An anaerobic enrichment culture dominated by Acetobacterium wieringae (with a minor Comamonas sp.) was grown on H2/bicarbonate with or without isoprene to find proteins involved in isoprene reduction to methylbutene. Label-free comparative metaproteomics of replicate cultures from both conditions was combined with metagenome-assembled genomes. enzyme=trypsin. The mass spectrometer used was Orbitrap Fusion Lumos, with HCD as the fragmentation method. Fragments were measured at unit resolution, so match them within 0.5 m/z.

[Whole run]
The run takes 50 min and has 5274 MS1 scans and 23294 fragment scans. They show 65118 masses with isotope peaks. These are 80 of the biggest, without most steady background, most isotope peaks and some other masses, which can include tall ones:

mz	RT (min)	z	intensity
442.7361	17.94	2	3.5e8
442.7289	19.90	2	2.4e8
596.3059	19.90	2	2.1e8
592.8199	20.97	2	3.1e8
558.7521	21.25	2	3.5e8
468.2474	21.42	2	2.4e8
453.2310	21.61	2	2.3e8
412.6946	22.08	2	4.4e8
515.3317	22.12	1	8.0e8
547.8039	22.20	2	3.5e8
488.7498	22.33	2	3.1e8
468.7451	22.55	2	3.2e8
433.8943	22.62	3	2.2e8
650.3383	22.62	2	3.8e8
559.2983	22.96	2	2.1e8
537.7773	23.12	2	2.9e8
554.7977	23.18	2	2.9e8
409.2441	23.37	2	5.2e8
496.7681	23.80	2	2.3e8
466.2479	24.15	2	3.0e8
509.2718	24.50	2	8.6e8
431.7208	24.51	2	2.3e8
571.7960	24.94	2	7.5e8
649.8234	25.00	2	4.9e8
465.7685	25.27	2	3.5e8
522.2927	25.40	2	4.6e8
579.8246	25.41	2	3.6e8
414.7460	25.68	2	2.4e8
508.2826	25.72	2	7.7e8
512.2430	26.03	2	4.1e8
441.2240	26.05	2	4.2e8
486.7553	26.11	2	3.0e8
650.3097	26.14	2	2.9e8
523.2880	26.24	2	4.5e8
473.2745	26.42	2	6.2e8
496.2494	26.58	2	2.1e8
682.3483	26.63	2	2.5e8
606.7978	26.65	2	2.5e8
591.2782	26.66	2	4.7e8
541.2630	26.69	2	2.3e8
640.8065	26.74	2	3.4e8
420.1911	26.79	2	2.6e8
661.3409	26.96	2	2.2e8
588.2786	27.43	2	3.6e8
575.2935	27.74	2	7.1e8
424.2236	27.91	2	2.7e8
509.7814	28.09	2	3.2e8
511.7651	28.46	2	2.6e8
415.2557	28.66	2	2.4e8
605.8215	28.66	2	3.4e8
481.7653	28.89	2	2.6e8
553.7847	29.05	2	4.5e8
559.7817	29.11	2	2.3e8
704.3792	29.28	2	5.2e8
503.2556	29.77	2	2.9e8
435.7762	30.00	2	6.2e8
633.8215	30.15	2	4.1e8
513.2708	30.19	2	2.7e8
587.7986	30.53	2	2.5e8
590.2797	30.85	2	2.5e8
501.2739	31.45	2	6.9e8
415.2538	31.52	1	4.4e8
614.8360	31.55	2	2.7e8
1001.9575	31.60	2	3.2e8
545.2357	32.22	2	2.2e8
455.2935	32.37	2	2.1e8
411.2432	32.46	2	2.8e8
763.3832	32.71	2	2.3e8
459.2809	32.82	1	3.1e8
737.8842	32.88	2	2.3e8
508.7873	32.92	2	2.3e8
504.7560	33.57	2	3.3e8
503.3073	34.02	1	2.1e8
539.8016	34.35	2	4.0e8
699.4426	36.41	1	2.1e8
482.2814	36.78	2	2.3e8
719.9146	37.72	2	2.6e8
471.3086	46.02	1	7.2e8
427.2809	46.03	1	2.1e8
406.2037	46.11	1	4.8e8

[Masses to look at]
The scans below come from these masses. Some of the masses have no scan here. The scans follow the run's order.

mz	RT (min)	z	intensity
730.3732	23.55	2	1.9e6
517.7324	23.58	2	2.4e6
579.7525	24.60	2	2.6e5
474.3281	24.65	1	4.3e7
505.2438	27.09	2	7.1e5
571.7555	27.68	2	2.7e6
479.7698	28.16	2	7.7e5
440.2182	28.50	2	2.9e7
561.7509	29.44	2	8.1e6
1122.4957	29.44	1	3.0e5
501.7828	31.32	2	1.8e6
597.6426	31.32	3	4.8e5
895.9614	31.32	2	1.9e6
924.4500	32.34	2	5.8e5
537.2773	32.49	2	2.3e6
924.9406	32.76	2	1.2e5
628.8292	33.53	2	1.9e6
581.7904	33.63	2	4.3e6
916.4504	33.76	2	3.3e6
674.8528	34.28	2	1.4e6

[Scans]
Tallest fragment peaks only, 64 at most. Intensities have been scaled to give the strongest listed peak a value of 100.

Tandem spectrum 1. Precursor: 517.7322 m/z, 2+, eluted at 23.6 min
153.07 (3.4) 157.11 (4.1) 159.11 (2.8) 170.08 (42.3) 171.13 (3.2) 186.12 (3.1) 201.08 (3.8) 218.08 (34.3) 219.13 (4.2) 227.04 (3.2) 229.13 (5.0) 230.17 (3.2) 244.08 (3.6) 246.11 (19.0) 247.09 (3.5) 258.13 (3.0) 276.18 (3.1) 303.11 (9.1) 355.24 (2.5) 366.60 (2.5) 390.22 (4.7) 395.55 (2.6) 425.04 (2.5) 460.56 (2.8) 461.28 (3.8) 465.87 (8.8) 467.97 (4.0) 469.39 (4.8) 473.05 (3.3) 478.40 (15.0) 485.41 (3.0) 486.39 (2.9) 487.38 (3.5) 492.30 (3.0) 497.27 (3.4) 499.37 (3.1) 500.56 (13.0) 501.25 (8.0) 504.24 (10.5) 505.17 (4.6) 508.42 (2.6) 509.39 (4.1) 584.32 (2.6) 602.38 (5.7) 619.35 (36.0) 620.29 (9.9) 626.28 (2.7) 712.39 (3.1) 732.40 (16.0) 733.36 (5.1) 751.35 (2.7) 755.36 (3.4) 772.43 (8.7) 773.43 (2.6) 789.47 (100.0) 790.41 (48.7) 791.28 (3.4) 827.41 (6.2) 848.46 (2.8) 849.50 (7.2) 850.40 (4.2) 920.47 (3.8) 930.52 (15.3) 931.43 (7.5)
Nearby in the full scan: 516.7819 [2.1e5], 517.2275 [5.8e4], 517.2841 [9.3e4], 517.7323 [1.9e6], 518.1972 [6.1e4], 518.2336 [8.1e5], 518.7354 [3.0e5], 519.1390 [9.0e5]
Top hit: NMGIDNNEK
Confidence in the match: 0.99
Labelled peaks:
218.08 → a2
229.13 → b2-17
246.11 → b2
258.13 → y2-18
276.18 → y2
303.11 → b3
390.22 → y3
504.24 → y4
505.17 → y4+i
619.35 → y5
620.29 → y5+i
732.40 → y6
733.36 → y6+i
772.43 → y7-17
773.43 → y7-17+i
789.47 → y7
790.41 → y7+i
920.47 → y8

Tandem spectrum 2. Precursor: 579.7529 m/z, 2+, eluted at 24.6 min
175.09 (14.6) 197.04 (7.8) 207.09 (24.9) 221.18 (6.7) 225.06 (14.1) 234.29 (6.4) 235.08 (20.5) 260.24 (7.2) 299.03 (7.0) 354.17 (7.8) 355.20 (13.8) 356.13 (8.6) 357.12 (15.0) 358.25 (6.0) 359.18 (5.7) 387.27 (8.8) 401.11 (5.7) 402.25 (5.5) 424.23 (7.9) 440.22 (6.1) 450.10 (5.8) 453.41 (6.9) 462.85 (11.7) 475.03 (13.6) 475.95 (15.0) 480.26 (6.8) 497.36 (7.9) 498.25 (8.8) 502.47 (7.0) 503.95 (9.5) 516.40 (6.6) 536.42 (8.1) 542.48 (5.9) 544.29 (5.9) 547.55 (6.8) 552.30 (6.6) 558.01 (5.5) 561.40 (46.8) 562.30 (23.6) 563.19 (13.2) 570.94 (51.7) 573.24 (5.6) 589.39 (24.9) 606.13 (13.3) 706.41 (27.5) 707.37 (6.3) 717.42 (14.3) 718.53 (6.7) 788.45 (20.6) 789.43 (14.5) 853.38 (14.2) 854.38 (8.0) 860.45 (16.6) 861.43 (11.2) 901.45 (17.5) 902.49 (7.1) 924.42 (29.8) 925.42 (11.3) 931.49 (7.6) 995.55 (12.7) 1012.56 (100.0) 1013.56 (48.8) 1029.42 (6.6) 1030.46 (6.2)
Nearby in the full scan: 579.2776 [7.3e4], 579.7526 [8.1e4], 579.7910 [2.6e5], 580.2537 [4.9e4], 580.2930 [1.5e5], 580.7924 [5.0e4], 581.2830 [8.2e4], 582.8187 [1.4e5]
Top hit: YAAM[Oxidation]SDDELK
Confidence in the match: 0.99
Labelled peaks:
207.09 → a2
235.08 → b2
260.24 → y2
453.41 → b4
462.85 → y8^2
498.25 → y9^2
570.94 → prec-18^2
706.41 → y6
707.37 → y6+i
853.38 → y7
854.38 → y7+i
924.42 → y8
925.42 → y8+i
995.55 → y9
1012.56 → b9
1013.56 → b9+i

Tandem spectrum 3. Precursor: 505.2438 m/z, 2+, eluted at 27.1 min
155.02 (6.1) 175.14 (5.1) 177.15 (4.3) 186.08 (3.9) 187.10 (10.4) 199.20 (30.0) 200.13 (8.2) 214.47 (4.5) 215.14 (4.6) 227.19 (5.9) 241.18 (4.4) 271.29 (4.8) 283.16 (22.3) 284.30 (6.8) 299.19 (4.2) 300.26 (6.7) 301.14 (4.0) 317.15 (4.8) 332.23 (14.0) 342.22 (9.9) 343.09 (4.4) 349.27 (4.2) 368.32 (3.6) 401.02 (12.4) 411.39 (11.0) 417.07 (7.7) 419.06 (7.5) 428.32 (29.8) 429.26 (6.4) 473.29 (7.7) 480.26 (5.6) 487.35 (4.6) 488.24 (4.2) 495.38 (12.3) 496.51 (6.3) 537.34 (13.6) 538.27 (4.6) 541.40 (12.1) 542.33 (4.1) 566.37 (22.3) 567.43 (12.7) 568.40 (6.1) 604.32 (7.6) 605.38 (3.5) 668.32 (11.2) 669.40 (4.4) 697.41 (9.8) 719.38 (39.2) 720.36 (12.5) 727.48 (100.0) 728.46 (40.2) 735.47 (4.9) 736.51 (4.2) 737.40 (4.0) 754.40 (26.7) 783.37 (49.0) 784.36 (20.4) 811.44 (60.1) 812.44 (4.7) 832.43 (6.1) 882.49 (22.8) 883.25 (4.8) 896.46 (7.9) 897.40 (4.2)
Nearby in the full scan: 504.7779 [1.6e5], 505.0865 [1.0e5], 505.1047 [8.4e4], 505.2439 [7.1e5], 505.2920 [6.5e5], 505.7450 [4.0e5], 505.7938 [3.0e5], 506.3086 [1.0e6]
Top hit: IIDMGGTM[Oxidation]R
Confidence in the match: 0.90
Labelled peaks:
175.14 → y1
199.20 → a2
227.19 → b2
342.22 → b3
473.29 → b4
480.26 → y4
537.34 → y5
538.27 → y5+i
668.32 → y6
669.40 → y6+i
783.37 → y7
784.36 → y7+i
896.46 → y8
897.40 → y8+i

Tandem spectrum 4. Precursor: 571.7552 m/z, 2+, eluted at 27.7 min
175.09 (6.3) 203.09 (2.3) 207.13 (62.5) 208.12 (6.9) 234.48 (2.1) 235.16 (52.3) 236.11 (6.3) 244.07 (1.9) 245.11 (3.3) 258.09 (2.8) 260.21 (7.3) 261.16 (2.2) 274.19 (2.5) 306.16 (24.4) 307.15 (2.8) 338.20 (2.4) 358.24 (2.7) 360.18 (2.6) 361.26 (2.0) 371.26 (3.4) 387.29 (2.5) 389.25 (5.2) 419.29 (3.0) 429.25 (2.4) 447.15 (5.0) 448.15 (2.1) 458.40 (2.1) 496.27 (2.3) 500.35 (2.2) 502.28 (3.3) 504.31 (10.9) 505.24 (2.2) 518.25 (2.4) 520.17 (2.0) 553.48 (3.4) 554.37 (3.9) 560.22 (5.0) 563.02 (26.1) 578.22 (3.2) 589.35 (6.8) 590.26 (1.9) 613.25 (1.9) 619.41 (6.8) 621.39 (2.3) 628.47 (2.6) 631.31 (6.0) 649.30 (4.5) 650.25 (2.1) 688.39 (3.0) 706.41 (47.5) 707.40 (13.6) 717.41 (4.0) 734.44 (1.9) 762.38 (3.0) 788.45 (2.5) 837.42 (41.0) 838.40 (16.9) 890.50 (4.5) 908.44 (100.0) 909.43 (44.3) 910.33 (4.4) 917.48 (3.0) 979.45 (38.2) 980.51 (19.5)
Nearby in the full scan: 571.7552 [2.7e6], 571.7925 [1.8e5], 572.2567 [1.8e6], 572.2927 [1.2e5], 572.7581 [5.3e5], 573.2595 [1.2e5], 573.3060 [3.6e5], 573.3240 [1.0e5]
Against scan 2, the neutral mass is about 16.00 Da lighter. Recurring here: scan 2's b2, y2 and y6. Moved by the same mass: scan 2's y7 to 837.42, y8 to 908.44, y9 to 979.45.
Top hit: YAAMSDDELK
Confidence in the match: 0.99
Labelled peaks:
207.13 → a2
235.16 → b2
260.21 → y2
306.16 → b3
371.26 → y3-18
389.25 → y3
496.27 → a5
504.31 → y4
505.24 → y4+i
563.02 → prec-18^2
619.41 → y5
688.39 → y6-18
706.41 → y6
707.40 → y6+i
837.42 → y7
838.40 → y7+i
890.50 → y8-18
908.44 → y8
909.43 → y8+i
979.45 → y9
980.51 → y9+i

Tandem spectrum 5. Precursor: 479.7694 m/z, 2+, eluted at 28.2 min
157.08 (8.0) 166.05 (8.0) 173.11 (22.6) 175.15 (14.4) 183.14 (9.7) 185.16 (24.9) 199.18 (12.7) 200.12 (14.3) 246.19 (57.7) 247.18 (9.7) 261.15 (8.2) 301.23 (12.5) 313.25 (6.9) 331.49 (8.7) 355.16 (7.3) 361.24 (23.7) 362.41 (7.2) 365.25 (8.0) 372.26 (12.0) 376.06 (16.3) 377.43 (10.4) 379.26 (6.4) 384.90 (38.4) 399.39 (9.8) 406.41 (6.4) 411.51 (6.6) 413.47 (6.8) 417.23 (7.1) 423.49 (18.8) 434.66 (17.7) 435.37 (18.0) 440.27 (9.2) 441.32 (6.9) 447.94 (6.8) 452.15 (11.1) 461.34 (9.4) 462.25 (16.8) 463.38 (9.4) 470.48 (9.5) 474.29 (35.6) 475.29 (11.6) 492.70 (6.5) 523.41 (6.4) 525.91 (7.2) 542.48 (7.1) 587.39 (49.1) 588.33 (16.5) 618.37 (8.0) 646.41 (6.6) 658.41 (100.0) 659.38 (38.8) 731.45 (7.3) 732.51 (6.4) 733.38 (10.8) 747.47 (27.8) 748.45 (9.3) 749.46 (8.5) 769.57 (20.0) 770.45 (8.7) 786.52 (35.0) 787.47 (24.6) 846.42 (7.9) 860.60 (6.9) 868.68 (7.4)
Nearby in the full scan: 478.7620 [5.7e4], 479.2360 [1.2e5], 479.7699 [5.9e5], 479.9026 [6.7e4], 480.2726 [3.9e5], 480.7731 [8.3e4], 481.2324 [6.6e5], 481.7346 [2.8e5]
Top hit: TAQAILDAR
Confidence in the match: 0.99
Labelled peaks:
157.08 → y1-18
173.11 → b2
175.15 → y1
246.19 → y2
301.23 → b3
355.16 → b4-17
361.24 → y3
362.41 → y3+i
372.26 → b4
384.90 → y7-18^2
474.29 → y4
475.29 → y4+i
587.39 → y5
588.33 → y5+i
658.41 → y6
659.38 → y6+i
786.52 → y7

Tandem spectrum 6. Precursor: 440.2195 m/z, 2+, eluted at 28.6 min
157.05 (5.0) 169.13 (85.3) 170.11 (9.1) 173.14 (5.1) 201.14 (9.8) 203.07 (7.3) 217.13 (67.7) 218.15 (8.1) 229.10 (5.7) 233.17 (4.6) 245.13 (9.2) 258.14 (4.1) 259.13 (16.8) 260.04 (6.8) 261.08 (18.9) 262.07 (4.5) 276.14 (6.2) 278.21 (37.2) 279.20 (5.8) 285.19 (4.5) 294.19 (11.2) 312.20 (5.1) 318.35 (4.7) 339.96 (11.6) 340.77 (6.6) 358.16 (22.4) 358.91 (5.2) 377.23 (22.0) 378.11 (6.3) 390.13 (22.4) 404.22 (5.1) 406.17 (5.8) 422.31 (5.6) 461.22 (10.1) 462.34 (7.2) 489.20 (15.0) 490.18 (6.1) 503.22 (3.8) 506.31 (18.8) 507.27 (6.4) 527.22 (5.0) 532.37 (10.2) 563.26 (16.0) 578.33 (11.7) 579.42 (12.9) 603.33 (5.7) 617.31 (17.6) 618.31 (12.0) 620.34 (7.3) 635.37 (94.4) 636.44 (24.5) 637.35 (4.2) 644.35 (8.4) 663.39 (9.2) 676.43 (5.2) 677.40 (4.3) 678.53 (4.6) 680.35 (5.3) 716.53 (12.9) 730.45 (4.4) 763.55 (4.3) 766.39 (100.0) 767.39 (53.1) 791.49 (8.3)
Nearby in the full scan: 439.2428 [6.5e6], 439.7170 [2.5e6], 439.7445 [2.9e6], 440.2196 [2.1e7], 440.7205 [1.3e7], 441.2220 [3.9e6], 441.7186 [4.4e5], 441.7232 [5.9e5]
Top hit: LMEEVMK
Confidence in the match: 0.85
Labelled peaks:
217.13 → a2
245.13 → b2
261.08 → y2-17
278.21 → y2
377.23 → y3
378.11 → y3+i
503.22 → b4
506.31 → y4
507.27 → y4+i
617.31 → y5-18
635.37 → y5
636.44 → y5+i
766.39 → y6
767.39 → y6+i

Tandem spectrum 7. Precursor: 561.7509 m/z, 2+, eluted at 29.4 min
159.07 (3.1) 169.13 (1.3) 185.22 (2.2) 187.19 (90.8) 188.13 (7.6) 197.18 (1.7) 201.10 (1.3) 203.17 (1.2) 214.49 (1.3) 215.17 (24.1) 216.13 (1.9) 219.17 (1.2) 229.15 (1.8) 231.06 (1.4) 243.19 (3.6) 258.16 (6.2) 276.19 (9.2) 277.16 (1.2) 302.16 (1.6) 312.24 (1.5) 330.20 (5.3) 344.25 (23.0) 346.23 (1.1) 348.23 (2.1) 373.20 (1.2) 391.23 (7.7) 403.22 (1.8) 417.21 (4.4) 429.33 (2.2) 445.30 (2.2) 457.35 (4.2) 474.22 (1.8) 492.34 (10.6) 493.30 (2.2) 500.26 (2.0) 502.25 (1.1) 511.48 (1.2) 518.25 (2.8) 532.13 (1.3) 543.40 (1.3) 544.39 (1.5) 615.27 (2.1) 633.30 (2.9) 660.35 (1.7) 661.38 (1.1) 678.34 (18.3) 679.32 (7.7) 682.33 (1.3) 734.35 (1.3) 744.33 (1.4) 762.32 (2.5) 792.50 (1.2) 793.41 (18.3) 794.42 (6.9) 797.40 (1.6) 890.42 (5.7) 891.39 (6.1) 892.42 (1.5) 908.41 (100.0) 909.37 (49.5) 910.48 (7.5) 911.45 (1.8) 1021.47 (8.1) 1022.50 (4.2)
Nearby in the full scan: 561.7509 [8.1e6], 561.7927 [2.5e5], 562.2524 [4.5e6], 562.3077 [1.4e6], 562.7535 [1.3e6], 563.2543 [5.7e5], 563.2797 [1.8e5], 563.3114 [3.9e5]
Top hit: TLDDWTDEK
Confidence in the match: 0.99
Labelled peaks:
159.07 → immonium W
187.19 → a2
215.17 → b2
258.16 → y2-18
276.19 → y2
330.20 → b3
391.23 → y3
417.21 → a4
445.30 → b4
492.34 → y4
493.30 → y4+i
678.34 → y5
679.32 → y5+i
793.41 → y6
794.42 → y6+i
890.42 → y7-18
891.39 → y7-17
892.42 → y7-17+i
908.41 → y7
909.37 → y7+i
1021.47 → y8
1022.50 → y8+i

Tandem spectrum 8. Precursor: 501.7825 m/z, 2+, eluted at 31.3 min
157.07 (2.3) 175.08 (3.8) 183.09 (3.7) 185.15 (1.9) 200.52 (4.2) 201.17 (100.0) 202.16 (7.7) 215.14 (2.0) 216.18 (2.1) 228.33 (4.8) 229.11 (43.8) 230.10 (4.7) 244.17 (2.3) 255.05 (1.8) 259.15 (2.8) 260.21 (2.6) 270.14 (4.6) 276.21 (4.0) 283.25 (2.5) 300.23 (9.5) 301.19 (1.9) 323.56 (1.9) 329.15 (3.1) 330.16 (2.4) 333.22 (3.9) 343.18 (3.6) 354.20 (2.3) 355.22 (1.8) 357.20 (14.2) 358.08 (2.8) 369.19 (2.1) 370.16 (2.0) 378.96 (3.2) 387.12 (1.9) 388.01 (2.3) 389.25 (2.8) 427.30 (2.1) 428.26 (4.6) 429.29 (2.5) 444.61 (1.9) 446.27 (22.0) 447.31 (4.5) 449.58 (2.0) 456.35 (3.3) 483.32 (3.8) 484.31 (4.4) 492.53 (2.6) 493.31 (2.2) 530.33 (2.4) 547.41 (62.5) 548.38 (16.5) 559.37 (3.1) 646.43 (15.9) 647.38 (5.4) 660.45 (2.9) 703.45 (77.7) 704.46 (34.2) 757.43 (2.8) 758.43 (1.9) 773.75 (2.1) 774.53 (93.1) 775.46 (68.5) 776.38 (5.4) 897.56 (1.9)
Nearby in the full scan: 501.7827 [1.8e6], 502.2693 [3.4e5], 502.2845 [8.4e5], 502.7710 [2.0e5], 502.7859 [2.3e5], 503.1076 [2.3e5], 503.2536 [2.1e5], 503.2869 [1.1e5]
Top hit: DLAGVTGITR
Confidence in the match: 0.99
Labelled peaks:
175.08 → y1
201.17 → a2
229.11 → b2
259.15 → y2-17
276.21 → y2
300.23 → b3
329.15 → a4
357.20 → b4
358.08 → b4+i
389.25 → y3
446.27 → y4
447.31 → y4+i
456.35 → b5
530.33 → y5-17
547.41 → y5
548.38 → y5+i
646.43 → y6
647.38 → y6+i
703.45 → y7
704.46 → y7+i
757.43 → y8-17
774.53 → y8

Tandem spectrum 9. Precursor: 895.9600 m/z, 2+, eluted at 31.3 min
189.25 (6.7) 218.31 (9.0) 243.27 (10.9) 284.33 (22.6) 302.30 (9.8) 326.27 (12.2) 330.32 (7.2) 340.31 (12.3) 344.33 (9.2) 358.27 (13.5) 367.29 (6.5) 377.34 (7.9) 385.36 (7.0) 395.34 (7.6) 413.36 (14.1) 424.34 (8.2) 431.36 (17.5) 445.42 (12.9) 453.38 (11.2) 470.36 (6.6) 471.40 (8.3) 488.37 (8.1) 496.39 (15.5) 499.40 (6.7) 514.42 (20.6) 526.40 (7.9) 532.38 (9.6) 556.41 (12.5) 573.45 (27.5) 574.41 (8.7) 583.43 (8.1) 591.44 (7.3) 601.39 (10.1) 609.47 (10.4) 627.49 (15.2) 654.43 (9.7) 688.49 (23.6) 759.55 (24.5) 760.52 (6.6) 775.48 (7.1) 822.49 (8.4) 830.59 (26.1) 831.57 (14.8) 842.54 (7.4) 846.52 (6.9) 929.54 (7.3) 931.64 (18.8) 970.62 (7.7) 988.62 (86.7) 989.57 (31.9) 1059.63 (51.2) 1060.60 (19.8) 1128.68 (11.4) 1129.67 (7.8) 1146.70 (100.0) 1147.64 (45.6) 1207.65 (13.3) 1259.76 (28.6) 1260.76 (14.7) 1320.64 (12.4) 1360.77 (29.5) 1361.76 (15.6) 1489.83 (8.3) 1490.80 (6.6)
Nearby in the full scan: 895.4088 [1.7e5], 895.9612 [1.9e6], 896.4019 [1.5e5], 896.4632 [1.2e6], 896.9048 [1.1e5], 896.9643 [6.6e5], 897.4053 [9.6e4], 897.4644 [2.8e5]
Top hit: TSLETLSAGTAADQNIAK
Confidence in the match: 0.99
Labelled peaks:
189.25 → b2
218.31 → y2
284.33 → b3-18
302.30 → b3
413.36 → b4-18
431.36 → b4
445.42 → y4
514.42 → b5-18
532.38 → b5
556.41 → y5-17
573.45 → y5
574.41 → y5+i
627.49 → b6-18
688.49 → y6
759.55 → y7
760.52 → y7+i
775.48 → a8
830.59 → y8
831.57 → y8+i
842.54 → b9-18
931.64 → y9
970.62 → y10-18
988.62 → y10
989.57 → y10+i
1059.63 → y11
1060.60 → y11+i
1128.68 → y12-18
1146.70 → y12
1147.64 → y12+i
1259.76 → y13
1260.76 → y13+i
1360.77 → y14
1361.76 → y14+i
1489.83 → y15
1490.80 → y15+i

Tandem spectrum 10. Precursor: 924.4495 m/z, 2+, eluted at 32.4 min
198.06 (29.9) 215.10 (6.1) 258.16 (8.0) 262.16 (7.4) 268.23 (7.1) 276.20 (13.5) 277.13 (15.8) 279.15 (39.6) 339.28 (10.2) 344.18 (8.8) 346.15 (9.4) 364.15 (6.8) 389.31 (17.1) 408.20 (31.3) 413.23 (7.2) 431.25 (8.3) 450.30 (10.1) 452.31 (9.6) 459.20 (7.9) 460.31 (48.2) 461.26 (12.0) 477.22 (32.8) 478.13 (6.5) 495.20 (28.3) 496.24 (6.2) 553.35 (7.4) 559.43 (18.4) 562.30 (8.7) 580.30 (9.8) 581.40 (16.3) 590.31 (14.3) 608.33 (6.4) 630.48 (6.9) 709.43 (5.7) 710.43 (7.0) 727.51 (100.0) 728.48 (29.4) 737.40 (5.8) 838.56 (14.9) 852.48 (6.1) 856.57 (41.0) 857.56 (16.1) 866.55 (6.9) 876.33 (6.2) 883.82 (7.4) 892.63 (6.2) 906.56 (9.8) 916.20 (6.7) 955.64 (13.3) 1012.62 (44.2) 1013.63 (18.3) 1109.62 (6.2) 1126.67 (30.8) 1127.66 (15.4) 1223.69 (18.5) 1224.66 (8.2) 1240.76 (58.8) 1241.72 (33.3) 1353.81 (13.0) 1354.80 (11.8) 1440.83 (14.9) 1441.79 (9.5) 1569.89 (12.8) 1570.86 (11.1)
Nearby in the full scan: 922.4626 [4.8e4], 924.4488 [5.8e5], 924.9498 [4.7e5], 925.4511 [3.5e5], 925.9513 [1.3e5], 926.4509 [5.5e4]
Top hit: MM[Oxidation]ESINNGVEPAVALEK
Confidence in the match: 0.80
Competing matches: M[Oxidation]MESINNGVEPAVALEK 0.20
Labelled peaks, assuming the first:
258.16 → y2-18
262.16 → b2-17
276.20 → y2
279.15 → b2
389.31 → y3
408.20 → b3
460.31 → y4
461.26 → y4+i
477.22 → b4-18
478.13 → b4-18+i
495.20 → b4
496.24 → b4+i
559.43 → y5
580.30 → a5
590.31 → b5-18
608.33 → b5
630.48 → y6
709.43 → y7-18
710.43 → y7-17
727.51 → y7
728.48 → y7+i
838.56 → y8-18
856.57 → y8
857.56 → y8+i
876.33 → b8-17
955.64 → y9
1012.62 → y10
1013.63 → y10+i
1109.62 → y11-17
1126.67 → y11
1127.66 → y11+i
1223.69 → y12-17
1224.66 → y12-17+i
1240.76 → y12
1241.72 → y12+i
1353.81 → y13
1354.80 → y13+i
1440.83 → y14
1441.79 → y14+i
1569.89 → y15
1570.86 → y15+i

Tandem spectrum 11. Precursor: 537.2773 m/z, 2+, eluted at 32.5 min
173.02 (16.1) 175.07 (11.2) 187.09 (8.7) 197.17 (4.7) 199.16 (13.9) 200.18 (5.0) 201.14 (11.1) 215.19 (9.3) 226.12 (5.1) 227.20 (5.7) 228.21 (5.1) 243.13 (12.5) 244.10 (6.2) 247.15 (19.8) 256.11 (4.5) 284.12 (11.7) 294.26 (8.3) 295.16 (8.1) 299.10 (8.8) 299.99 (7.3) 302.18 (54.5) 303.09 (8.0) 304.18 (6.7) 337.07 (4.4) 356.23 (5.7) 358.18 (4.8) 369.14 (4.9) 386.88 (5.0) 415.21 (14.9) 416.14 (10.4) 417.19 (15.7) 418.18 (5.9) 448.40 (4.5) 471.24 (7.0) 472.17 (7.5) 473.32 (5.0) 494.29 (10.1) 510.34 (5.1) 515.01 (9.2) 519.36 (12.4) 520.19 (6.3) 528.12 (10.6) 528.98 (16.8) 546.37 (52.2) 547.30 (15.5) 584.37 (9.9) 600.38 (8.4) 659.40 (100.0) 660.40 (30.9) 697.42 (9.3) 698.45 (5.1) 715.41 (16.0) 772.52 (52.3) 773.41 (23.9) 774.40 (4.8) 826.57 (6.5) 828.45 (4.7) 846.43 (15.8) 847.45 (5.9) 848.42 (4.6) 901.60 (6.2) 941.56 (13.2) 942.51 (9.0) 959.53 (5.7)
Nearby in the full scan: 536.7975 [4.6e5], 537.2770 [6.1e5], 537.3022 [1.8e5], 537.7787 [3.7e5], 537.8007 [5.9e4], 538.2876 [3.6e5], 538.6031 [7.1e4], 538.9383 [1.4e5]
Top hit: DGEIIELER
Confidence in the match: 0.99
Labelled peaks:
173.02 → b2
175.07 → y1
284.12 → b3-18
302.18 → b3
386.88 → y6^2
415.21 → b4
417.19 → y3
418.18 → y3+i
510.34 → b5-18
546.37 → y4
547.30 → y4+i
659.40 → y5
660.40 → y5+i
772.52 → y6
773.41 → y6+i
901.60 → y7
941.56 → y8-17
942.51 → y8-17+i

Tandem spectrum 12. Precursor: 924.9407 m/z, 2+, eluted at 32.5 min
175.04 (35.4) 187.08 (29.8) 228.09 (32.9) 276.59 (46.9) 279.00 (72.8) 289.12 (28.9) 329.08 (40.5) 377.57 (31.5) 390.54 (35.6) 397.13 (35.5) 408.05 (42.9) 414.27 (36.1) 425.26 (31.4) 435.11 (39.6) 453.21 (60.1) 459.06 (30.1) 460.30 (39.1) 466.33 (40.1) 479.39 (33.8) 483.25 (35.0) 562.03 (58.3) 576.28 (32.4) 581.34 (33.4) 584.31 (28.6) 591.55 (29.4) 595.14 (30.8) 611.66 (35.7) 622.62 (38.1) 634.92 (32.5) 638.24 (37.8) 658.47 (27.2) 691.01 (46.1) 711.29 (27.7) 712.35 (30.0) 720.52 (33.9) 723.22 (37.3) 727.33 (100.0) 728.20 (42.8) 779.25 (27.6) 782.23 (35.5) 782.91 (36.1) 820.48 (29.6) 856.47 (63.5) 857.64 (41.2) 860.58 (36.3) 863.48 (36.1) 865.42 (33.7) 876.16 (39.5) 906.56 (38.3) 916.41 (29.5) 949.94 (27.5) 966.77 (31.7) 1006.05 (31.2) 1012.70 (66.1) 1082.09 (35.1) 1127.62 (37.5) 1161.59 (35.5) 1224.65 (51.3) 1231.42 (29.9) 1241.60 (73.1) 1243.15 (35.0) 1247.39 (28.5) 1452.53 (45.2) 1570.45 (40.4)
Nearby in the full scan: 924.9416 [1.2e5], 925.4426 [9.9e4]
Top hit: MM[Oxidation]ESINN[Deamidated]GVEPAVALEK
Confidence in the match: 0.60
Competing matches: M[Oxidation]MESINN[Deamidated]GVEPAVALEK 0.35
Labelled peaks, assuming the first:
279.00 → b2
408.05 → b3
460.30 → y4
727.33 → y7
728.20 → y7+i
820.48 → b7-17
856.47 → y8
857.64 → y8+i
1012.70 → y10
1127.62 → y11
1241.60 → y12

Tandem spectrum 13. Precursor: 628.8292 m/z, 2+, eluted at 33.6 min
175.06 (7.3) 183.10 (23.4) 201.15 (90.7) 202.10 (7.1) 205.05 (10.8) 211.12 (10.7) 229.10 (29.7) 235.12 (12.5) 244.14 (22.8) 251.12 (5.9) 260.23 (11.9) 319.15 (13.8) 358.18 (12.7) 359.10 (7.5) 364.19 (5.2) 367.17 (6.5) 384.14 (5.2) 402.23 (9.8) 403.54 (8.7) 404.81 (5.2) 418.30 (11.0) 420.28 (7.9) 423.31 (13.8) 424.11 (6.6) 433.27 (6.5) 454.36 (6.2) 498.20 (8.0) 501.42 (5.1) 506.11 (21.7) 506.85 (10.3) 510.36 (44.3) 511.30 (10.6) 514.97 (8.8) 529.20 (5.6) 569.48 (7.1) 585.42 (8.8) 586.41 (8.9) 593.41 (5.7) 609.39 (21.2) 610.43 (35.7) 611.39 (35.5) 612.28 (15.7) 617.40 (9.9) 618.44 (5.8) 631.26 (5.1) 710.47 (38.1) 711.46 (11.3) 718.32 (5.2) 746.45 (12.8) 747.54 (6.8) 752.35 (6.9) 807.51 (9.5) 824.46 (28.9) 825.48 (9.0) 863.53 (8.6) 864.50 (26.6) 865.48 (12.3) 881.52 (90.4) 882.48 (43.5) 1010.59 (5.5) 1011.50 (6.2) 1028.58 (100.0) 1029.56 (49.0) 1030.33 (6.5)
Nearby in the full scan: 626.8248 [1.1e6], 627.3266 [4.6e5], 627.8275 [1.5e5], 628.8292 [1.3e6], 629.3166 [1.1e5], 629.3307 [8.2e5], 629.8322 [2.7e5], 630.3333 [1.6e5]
Top hit: EVFGNTVSYLK
Confidence in the match: 0.99
Labelled peaks:
201.15 → a2
211.12 → b2-18
229.10 → b2
260.23 → y2
358.18 → b3-18
423.31 → y3
433.27 → b4
510.36 → y4
511.30 → y4+i
514.97 → y9^2
529.20 → b5-18
609.39 → y5
631.26 → b6-17
710.47 → y6
711.46 → y6+i
824.46 → y7
825.48 → y7+i
863.53 → y8-18
864.50 → y8-17
865.48 → y8-17+i
881.52 → y8
882.48 → y8+i
1010.59 → y9-18
1011.50 → y9-17
1028.58 → y9
1029.56 → y9+i

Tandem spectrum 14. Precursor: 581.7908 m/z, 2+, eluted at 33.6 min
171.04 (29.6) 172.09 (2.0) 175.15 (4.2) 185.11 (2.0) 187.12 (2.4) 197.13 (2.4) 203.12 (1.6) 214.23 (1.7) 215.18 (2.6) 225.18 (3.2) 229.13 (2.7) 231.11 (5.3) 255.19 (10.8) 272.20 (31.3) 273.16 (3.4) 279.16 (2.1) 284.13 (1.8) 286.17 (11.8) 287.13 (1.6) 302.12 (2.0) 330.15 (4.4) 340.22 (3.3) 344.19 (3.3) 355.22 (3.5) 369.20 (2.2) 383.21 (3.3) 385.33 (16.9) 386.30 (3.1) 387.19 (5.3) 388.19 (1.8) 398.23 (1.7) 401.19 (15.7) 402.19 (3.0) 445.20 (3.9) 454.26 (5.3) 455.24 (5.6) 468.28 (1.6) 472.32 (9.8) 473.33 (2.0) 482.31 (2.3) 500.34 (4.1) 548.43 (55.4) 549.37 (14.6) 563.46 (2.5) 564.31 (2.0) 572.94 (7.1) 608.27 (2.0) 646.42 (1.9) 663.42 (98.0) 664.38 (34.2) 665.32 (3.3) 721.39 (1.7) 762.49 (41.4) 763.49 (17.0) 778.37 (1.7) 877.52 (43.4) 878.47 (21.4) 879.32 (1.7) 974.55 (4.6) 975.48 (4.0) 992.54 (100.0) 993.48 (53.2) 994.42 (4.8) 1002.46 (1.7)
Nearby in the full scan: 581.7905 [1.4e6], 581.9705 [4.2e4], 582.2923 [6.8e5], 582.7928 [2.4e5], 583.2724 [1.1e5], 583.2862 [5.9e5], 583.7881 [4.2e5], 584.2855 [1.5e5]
Top hit: GLDDVDYLPR
Confidence in the match: 0.99
Labelled peaks:
171.04 → b2
175.15 → y1
255.19 → y2-17
272.20 → y2
286.17 → b3
383.21 → b4-18
385.33 → y3
386.30 → y3+i
401.19 → b4
402.19 → b4+i
472.32 → a5
482.31 → b5-18
500.34 → b5
548.43 → y4
549.37 → y4+i
572.94 → prec-18^2
663.42 → y5
664.38 → y5+i
762.49 → y6
763.49 → y6+i
778.37 → b7
877.52 → y7
878.47 → y7+i
974.55 → y8-18
992.54 → y8
993.48 → y8+i

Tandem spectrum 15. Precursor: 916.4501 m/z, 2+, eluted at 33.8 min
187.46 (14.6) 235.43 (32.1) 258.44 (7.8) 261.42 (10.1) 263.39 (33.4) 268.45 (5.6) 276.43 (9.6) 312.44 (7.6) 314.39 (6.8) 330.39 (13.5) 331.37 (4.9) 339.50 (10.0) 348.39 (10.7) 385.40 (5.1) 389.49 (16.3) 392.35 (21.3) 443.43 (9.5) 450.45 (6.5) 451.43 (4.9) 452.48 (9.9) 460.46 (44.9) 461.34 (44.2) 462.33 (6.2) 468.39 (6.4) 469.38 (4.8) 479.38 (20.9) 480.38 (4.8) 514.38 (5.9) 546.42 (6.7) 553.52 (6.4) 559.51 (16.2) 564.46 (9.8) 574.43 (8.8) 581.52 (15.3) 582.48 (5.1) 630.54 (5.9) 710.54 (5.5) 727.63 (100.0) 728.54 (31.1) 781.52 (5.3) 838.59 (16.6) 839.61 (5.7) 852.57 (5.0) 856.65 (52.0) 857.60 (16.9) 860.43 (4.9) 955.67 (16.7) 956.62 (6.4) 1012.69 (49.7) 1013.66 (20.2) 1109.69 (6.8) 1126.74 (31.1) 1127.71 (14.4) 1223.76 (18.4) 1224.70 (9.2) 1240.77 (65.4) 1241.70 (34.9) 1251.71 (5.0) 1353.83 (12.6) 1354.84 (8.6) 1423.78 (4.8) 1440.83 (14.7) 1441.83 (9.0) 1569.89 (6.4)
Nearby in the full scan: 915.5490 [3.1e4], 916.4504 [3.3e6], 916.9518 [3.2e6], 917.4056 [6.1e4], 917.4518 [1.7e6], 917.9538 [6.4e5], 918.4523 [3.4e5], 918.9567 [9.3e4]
Top hit: MMESINNGVEPAVALEK
Confidence in the match: 0.99
Labelled peaks:
235.43 → a2
258.44 → y2-18
263.39 → b2
276.43 → y2
389.49 → y3
392.35 → b3
443.43 → y4-17
460.46 → y4
479.38 → b4
480.38 → b4+i
559.51 → y5
564.46 → a5
574.43 → b5-18
630.54 → y6
710.54 → y7-17
727.63 → y7
728.54 → y7+i
838.59 → y8-18
856.65 → y8
857.60 → y8+i
860.43 → b8-17
955.67 → y9
956.62 → y9+i
1012.69 → y10
1013.66 → y10+i
1109.69 → y11-17
1126.74 → y11
1127.71 → y11+i
1223.76 → y12-17
1224.70 → y12-17+i
1240.77 → y12
1241.70 → y12+i
1353.83 → y13
1354.84 → y13+i
1440.83 → y14
1441.83 → y14+i
1569.89 → y15

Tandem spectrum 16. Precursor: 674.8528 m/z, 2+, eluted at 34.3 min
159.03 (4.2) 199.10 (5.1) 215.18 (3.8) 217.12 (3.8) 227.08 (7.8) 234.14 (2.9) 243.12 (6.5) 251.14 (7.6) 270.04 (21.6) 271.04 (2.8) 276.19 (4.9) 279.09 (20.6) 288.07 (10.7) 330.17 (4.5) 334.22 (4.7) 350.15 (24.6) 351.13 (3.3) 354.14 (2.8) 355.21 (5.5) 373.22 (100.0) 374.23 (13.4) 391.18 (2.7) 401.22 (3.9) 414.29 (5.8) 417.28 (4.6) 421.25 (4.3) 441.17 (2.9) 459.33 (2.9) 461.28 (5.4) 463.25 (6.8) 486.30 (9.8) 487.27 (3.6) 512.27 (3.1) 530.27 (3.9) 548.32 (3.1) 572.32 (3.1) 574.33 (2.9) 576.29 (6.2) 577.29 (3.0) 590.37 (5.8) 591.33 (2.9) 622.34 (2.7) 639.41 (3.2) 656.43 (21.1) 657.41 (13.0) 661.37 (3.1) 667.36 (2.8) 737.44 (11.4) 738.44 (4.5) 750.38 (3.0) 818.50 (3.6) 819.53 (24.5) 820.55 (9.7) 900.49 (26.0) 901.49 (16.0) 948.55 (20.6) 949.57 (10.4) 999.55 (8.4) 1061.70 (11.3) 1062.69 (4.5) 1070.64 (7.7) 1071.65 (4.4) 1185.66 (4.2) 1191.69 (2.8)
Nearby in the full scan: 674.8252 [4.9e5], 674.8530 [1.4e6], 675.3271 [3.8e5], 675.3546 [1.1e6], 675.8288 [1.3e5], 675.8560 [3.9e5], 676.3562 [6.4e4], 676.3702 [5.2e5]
Top hit: ASELEYGLIPEK
Confidence in the match: 0.99
Labelled peaks:
159.03 → b2
270.04 → b3-18
276.19 → y2
288.07 → b3
355.21 → y3-18
373.22 → y3
374.23 → y3+i
401.22 → b4
486.30 → y4
487.27 → y4+i
512.27 → b5-18
530.27 → b5
656.43 → y6
750.38 → b7
819.53 → y7
820.55 → y7+i
948.55 → y8
949.57 → y8+i
1061.70 → y9
1062.69 → y9+i

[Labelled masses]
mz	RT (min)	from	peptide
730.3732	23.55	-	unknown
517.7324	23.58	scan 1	NMGIDNNEK
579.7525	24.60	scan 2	YAAM[Oxidation]SDDELK
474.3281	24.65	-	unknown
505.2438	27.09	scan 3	IIDMGGTM[Oxidation]R
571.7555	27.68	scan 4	YAAMSDDELK
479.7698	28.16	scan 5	TAQAILDAR
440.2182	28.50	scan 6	LMEEVMK
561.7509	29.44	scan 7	TLDDWTDEK
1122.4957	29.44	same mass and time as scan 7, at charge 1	TLDDWTDEK
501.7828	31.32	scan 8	DLAGVTGITR
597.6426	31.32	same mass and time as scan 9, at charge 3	TSLETLSAGTAADQNIAK
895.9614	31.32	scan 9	TSLETLSAGTAADQNIAK
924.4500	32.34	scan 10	MM[Oxidation]ESINNGVEPAVALEK (site uncertain)
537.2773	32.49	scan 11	DGEIIELER
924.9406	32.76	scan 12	MM[Oxidation]ESINN[Deamidated]GVEPAVALEK (site uncertain)
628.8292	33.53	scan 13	EVFGNTVSYLK
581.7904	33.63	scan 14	GLDDVDYLPR
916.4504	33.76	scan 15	MMESINNGVEPAVALEK
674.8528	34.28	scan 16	ASELEYGLIPEK